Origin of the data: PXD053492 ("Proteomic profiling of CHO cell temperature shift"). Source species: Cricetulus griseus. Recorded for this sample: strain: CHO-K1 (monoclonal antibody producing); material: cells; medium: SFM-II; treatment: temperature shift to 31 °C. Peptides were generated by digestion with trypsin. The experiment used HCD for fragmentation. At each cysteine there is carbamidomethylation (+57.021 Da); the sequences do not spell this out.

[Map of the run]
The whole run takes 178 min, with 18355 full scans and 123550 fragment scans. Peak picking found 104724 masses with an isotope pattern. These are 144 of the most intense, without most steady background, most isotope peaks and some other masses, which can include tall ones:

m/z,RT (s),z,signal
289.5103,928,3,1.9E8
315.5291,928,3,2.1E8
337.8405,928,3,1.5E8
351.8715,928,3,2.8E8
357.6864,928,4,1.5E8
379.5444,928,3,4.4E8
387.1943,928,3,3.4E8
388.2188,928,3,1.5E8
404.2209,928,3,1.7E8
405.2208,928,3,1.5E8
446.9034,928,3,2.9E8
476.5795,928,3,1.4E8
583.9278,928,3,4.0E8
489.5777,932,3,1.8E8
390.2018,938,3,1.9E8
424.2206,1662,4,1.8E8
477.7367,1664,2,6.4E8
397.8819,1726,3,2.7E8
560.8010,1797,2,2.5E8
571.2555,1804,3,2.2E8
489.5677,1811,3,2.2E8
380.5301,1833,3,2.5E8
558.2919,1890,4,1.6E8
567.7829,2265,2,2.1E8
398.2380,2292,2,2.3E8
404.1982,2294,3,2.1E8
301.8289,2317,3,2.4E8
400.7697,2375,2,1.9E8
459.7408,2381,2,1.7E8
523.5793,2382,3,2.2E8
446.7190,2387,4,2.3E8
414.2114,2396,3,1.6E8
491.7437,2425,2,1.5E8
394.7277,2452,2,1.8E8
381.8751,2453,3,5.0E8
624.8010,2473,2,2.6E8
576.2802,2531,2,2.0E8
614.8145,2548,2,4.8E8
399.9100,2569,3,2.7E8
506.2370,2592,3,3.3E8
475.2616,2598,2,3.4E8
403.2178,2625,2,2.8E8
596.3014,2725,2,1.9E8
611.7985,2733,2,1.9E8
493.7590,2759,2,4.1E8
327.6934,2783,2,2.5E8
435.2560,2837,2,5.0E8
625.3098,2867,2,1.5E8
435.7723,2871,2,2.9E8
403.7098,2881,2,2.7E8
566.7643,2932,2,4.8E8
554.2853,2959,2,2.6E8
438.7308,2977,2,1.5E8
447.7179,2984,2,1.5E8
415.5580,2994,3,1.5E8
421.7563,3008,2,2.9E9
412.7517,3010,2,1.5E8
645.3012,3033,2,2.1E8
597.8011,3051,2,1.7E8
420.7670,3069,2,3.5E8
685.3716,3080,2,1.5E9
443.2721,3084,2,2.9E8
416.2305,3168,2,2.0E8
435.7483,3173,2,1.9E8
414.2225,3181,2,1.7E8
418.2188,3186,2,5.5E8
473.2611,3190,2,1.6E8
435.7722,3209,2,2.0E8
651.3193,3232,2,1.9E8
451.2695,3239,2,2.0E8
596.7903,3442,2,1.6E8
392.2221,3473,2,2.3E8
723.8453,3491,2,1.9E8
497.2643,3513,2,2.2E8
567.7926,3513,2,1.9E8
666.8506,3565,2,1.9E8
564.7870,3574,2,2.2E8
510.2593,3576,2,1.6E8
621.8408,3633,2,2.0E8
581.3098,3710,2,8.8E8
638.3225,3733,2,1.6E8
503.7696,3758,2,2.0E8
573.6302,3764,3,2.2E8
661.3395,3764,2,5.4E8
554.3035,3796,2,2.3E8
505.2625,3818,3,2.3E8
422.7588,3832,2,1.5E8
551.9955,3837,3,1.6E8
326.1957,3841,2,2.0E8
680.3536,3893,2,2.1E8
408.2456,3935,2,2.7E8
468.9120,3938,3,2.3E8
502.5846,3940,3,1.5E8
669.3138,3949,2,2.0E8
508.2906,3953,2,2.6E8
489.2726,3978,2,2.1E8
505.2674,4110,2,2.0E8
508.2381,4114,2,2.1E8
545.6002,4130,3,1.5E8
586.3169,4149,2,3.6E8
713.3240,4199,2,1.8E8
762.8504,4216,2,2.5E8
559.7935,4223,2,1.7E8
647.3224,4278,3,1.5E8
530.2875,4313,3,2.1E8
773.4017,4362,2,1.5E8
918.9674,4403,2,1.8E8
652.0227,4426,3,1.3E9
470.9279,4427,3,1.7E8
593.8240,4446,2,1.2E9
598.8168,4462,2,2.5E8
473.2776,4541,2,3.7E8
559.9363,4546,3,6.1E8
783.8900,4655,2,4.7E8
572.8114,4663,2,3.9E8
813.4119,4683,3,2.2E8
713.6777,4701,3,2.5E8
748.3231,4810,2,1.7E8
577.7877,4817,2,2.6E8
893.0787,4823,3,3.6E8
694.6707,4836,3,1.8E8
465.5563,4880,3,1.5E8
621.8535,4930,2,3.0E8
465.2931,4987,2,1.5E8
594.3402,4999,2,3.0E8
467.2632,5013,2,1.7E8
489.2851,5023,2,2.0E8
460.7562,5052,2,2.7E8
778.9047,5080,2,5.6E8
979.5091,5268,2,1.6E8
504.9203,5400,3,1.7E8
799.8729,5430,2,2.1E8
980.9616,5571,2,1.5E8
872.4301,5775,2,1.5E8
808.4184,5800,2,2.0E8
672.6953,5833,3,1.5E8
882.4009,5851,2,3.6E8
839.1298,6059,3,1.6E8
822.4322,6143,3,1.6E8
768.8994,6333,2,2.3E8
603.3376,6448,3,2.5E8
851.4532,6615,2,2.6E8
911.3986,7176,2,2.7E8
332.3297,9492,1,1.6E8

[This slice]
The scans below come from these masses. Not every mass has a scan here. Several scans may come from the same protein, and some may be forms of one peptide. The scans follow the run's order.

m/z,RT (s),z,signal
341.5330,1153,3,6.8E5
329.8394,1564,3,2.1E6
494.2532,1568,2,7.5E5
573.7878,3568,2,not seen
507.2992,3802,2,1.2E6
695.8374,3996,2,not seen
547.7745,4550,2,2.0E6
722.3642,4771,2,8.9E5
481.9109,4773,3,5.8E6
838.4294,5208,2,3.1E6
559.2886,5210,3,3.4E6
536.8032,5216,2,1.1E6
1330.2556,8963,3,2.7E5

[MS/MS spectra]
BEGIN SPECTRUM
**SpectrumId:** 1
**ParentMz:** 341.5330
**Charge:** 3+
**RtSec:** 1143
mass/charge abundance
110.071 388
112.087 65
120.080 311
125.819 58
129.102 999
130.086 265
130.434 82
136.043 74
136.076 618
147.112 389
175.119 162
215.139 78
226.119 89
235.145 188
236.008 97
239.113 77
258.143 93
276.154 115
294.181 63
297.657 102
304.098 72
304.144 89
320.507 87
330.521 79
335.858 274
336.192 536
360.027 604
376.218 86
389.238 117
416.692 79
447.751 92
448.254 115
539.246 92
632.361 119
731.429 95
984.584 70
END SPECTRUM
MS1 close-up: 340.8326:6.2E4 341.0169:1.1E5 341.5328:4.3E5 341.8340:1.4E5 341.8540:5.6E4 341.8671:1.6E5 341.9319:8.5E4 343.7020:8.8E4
Proposed sequence: KYVDKLEK 99%
Ions assigned: 129.102 y1-H2O, 136.076 Imm-Y, 147.112 y1, 335.858 precursor-NH3+++, 130.086 y1-NH3, 632.361 y5, 389.238 y3, 276.154 y2, 731.429 y6, 258.143 y2-H2O, 447.751 y7++

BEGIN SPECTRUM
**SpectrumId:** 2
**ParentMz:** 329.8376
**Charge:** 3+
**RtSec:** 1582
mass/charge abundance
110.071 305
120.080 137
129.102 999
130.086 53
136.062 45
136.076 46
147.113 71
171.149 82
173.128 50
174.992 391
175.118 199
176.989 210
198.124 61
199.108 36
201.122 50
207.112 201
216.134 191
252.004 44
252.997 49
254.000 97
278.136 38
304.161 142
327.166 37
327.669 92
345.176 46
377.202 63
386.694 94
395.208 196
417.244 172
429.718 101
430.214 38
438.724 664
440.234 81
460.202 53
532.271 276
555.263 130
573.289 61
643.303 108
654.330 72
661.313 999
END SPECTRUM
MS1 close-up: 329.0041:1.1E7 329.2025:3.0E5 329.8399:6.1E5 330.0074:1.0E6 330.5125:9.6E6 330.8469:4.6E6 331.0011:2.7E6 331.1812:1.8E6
Proposed sequence: SFVVDHQR 99%
Ions assigned: 110.071 Imm-H, 207.112 a2, 175.118 y1, 120.080 Imm-F, 555.263 y4, 327.669 y5++, 440.234 y3, 654.330 y5, 377.202 y6++, 278.136 y4++

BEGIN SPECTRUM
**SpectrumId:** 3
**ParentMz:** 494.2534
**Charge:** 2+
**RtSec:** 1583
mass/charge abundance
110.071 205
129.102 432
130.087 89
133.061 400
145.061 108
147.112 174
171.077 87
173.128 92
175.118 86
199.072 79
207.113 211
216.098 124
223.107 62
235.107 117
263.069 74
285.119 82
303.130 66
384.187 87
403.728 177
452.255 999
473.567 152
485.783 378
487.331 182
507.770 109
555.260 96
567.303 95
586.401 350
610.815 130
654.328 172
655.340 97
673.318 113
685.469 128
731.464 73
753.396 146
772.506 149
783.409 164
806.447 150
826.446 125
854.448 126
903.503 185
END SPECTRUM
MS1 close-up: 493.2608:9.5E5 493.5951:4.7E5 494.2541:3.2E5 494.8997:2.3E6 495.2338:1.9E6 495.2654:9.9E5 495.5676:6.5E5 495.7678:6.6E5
The same neutral mass as scan 2, at another charge and at about the same time. The peaks in common include scan 2's y1, y4 and y5.
Proposed sequence: SFVVDHQR 98%
Ions assigned: 207.113 a2, 110.071 Imm-H, 654.328 y5, 753.396 y6, 235.107 b2, 555.260 y4, 175.118 y1

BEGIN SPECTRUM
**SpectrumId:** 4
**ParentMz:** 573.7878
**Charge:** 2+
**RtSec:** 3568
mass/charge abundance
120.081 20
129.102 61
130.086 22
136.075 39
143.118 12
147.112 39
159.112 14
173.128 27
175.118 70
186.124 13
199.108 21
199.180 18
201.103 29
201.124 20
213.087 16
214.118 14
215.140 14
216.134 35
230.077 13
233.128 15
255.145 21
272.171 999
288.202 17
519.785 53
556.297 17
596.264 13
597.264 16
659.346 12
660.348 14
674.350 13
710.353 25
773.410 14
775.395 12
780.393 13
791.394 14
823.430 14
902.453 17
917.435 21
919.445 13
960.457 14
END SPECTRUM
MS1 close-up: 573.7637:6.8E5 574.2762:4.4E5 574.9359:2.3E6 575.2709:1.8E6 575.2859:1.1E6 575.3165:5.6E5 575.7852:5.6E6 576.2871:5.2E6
Proposed sequence: KSNESLSEPR 90%
Ions assigned: 272.171 y2, 175.118 y1, 216.134 b2, 173.128 int SL-CO, 255.145 y2-NH3, 199.108 b2-NH3, 201.124 int SL, 659.346 b6

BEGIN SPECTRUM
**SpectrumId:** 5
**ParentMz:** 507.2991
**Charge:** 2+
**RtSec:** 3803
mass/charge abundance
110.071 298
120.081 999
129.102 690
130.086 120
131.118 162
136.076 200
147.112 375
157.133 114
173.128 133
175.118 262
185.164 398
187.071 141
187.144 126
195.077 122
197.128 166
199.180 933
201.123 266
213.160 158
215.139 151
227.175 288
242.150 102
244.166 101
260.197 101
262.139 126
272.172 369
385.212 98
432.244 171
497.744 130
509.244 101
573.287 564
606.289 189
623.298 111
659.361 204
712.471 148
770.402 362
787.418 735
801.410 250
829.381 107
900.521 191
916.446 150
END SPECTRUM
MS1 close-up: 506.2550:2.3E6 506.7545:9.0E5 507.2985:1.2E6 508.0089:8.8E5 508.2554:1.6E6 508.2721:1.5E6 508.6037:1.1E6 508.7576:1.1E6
Proposed sequence: LLQNIGIDK 99%
Ions assigned: 199.180 a2, 129.102 y1-H2O, 147.112 y1, 770.402 y7-NH3, 227.175 b2, 900.521 y8, 432.244 y4, 262.139 y2, 130.086 y1-NH3, 385.212 y7-H2O++

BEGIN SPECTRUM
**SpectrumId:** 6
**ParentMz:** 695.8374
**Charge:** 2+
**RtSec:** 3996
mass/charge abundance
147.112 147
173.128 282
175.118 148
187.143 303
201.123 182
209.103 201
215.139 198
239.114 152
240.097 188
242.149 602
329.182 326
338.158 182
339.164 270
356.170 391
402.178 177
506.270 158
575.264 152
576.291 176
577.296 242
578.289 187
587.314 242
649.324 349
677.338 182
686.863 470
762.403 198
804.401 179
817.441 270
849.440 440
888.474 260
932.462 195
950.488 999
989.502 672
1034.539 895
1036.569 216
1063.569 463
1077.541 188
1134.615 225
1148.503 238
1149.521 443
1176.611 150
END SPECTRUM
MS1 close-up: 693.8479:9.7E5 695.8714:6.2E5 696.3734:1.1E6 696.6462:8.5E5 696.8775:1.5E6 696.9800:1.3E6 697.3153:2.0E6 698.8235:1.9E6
Proposed sequence: LQCPTGEVPFSR 90%
Ions assigned: 989.502 y9, 242.149 b2, 1149.521 y10, 402.178 b3, 506.270 y4, 575.264 y10++, 175.118 y1

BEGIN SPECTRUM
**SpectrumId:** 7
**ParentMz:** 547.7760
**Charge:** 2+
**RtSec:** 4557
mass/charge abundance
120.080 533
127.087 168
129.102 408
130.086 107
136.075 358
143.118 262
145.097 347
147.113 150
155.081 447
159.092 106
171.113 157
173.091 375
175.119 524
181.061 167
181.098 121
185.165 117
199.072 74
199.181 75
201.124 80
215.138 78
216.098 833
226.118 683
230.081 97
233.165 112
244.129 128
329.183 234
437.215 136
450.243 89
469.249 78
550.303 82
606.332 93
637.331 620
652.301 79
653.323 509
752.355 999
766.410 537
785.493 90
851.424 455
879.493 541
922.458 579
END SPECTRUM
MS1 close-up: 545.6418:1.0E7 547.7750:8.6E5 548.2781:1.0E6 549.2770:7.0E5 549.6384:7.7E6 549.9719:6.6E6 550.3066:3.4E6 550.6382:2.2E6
Proposed sequence: ATAVDSLFDR 99%
Ions assigned: 752.355 y6, 226.118 b3-H2O, 637.331 y5, 922.458 y8, 120.080 Imm-F, 175.119 y1, 851.424 y7, 155.081 b2-H2O, 173.091 b2, 145.097 a2, 143.118 int AV-CO, 171.113 int AV, 437.215 y3, 244.129 b3, 550.303 y4, 201.124 int SL
Likely interfering peptide: SQLLSYIDR (2+, m/z 547.79): 216.098 b2, 329.183 b3, 653.323 y5, 766.410 y6, 879.493 y7

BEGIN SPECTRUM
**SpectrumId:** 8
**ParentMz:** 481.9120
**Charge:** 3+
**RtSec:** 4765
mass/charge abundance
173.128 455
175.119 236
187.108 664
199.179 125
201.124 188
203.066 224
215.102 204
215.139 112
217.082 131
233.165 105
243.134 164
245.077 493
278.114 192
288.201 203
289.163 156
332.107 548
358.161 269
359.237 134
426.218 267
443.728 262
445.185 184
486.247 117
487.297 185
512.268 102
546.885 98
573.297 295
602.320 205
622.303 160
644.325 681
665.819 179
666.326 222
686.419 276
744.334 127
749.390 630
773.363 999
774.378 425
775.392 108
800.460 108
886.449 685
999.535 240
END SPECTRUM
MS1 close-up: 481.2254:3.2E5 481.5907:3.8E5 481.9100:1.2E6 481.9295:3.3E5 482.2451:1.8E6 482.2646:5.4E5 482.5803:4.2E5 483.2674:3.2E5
Proposed sequence: LSDELLEAFHNR 99%
Ions assigned: 773.363 y6, 886.449 y7, 644.325 y5, 332.107 int SDE, 245.077 int DE, 173.128 a2, 358.161 int DEL, 426.218 y3, 443.728 y7++, 999.535 y8, 175.119 y1, 203.066 int SD, 666.326 y11++ iso1, 201.124 b2, 445.185 b4, 665.819 y11++, 243.134 int EL, 622.303 y10++, 289.163 y2, 217.082 int DE-CO, 215.139 int EL-CO

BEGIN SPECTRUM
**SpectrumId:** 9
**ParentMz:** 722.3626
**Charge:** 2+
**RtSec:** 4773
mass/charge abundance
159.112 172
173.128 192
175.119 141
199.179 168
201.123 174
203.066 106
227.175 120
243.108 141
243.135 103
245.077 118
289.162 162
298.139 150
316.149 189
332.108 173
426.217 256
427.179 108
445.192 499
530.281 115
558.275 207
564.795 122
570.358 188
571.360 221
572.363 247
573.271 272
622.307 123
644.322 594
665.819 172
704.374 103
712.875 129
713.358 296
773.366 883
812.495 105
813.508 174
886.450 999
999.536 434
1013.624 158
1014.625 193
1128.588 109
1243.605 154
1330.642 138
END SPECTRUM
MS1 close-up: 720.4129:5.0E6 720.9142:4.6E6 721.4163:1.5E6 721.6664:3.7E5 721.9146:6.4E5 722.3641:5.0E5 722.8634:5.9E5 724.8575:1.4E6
Same neutral mass as scan 8, at another charge and at about the same time. Recurring here: that scan's y2, y3, y5, y6, y7, y8, y10++ and y11++.
Proposed sequence: LSDELLEAFHNR 99%
Ions assigned: 886.450 y7, 773.366 y6, 644.322 y5, 445.192 b4, 999.536 y8, 713.358 precursor-H2O++, 426.217 y3, 558.275 b5, 173.128 a2, 316.149 b3, 201.123 b2, 332.108 int SDE, 665.819 y11++, 199.179 int LL-CO, 289.162 y2, 1243.605 y10, 298.139 b3-H2O, 175.119 y1, 1330.642 y11, 622.307 y10++, 564.795 y9++, 227.175 int LL, 245.077 int DE, 530.281 a5, 1128.588 y9, 427.179 b4-H2O, 203.066 int SD, 243.135 int EL

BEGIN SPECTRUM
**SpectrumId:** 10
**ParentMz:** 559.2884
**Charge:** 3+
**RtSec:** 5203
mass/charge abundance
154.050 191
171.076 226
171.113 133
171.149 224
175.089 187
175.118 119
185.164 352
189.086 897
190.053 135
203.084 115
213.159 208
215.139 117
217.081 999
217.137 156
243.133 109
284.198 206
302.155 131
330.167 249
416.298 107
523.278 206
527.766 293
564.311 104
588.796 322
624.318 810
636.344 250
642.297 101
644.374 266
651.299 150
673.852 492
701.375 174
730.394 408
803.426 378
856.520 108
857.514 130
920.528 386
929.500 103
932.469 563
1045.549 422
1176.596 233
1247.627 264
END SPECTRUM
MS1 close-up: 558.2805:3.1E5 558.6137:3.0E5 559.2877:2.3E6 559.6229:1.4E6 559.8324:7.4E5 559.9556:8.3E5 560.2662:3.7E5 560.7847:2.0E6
Proposed sequence: SELVAMLEEEELRK 99%
Ions assigned: 217.081 b2, 189.086 a2, 624.318 y10++, 932.469 y7, 673.852 y11++, 1045.549 y8, 730.394 y12++, 803.426 y6, 185.164 int LV-CO, 588.796 y9++, 1247.627 y10, 330.167 b3, 1176.596 y9, 213.159 int LV, 523.278 y8++, 284.198 int LVA, 175.089 int AM-CO, 171.113 int VA, 302.155 int VAM, 215.139 int EL-CO, 203.084 int AM, 243.133 int EL, 416.298 y3

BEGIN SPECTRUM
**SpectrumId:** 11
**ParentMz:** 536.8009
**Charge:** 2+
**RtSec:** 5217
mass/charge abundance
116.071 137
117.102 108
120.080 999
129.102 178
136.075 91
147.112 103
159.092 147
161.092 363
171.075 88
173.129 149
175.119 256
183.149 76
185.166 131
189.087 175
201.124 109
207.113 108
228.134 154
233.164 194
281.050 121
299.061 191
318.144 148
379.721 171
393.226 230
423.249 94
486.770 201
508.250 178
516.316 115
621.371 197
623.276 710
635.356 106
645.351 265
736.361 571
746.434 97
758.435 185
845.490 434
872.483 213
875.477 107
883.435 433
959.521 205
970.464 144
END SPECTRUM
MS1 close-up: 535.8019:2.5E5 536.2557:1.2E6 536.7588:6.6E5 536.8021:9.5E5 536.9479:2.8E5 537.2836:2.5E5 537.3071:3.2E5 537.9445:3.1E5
Proposed sequence: LSNLEDILR 99%
Ions assigned: 645.351 y5, 175.119 y1, 872.483 y7, 959.521 y8, 758.435 y6, 379.721 y6++, 173.129 a2, 516.316 y4, 201.124 b2
Likely interfering peptide: TSFLDDAFR (2+, m/z 536.26): 189.087 b2, 393.226 y3, 508.250 y4, 623.276 y5, 736.361 y6, 883.435 y7, 970.464 y8

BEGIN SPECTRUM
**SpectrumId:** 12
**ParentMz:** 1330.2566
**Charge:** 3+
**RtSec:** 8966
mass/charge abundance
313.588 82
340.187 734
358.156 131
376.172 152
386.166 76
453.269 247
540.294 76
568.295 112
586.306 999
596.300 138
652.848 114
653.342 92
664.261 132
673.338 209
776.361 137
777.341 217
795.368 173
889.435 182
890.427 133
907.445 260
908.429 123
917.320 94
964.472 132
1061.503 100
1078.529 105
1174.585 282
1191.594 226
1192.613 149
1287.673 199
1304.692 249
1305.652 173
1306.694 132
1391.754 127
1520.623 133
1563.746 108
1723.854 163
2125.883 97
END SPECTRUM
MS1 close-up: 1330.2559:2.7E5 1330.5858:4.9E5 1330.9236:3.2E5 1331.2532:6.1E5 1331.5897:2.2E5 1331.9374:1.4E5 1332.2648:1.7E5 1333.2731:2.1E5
Proposed sequence: QTSSYGGLLGNLLSSLMGSSEQEEGEESQDDSSPIELD 60%
Ions assigned: 586.306 y5, 340.187 int PIE, 1174.585 b12-NH3, 907.445 b9, 1304.692 b13, 453.269 int PIEL, 1191.594 b12, 777.341 b8-NH3, 673.338 y6, 1287.673 b13-NH3, 889.435 b9-H2O, 376.172 y3, 776.361 b8-H2O, 1520.623 y14, 890.427 b9-NH3, 964.472 b10, 664.261 b7-NH3, 358.156 y3-H2O, 568.295 y5-H2O, 1078.529 b11, 1061.503 b11-NH3, 386.166 b4-H2O

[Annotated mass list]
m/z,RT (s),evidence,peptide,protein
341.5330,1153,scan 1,KYVDKLEK,Usp5
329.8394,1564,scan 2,SFVVDHQR,SPTLC1
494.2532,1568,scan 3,SFVVDHQR,SPTLC1
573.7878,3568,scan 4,KSNESLSEPR,Slc39a6
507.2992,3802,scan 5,LLQNIGIDK,Slc39a6
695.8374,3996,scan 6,LQCPTGEVPFSR,Dennd4c
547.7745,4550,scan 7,ATAVDSLFDR,Dennd4c
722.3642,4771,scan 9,LSDELLEAFHNR,Mrps7
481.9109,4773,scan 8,LSDELLEAFHNR,Mrps7
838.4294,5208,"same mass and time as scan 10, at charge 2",SELVAMLEEEELRK,Arl1
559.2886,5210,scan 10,SELVAMLEEEELRK,Arl1
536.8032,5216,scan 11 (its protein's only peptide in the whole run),LSNLEDILR,SUN domain-containing protein 1 isoform 1 (A0A061I791) (rests on one peptide)
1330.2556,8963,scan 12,QTSSYGGLLGNLLSSLMGSSEQEEGEESQDDSSPIELD (uncertain),"Get4, if the peptide is right"

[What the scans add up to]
- Scans 4 and 5: 2 peptides of Zinc transporter ZIP6 (Slc39a6, A0A8C2M8B5). These scans cover residues 79-87 and 239-248 of its 756 residues.
- Scans 6 and 7: 2 peptides of DENN domain-containing protein 4C isoform X3 (Dennd4c, A0A9J7FFS4). These scans cover residues 591-600 and 1496-1507 of its 1960 residues.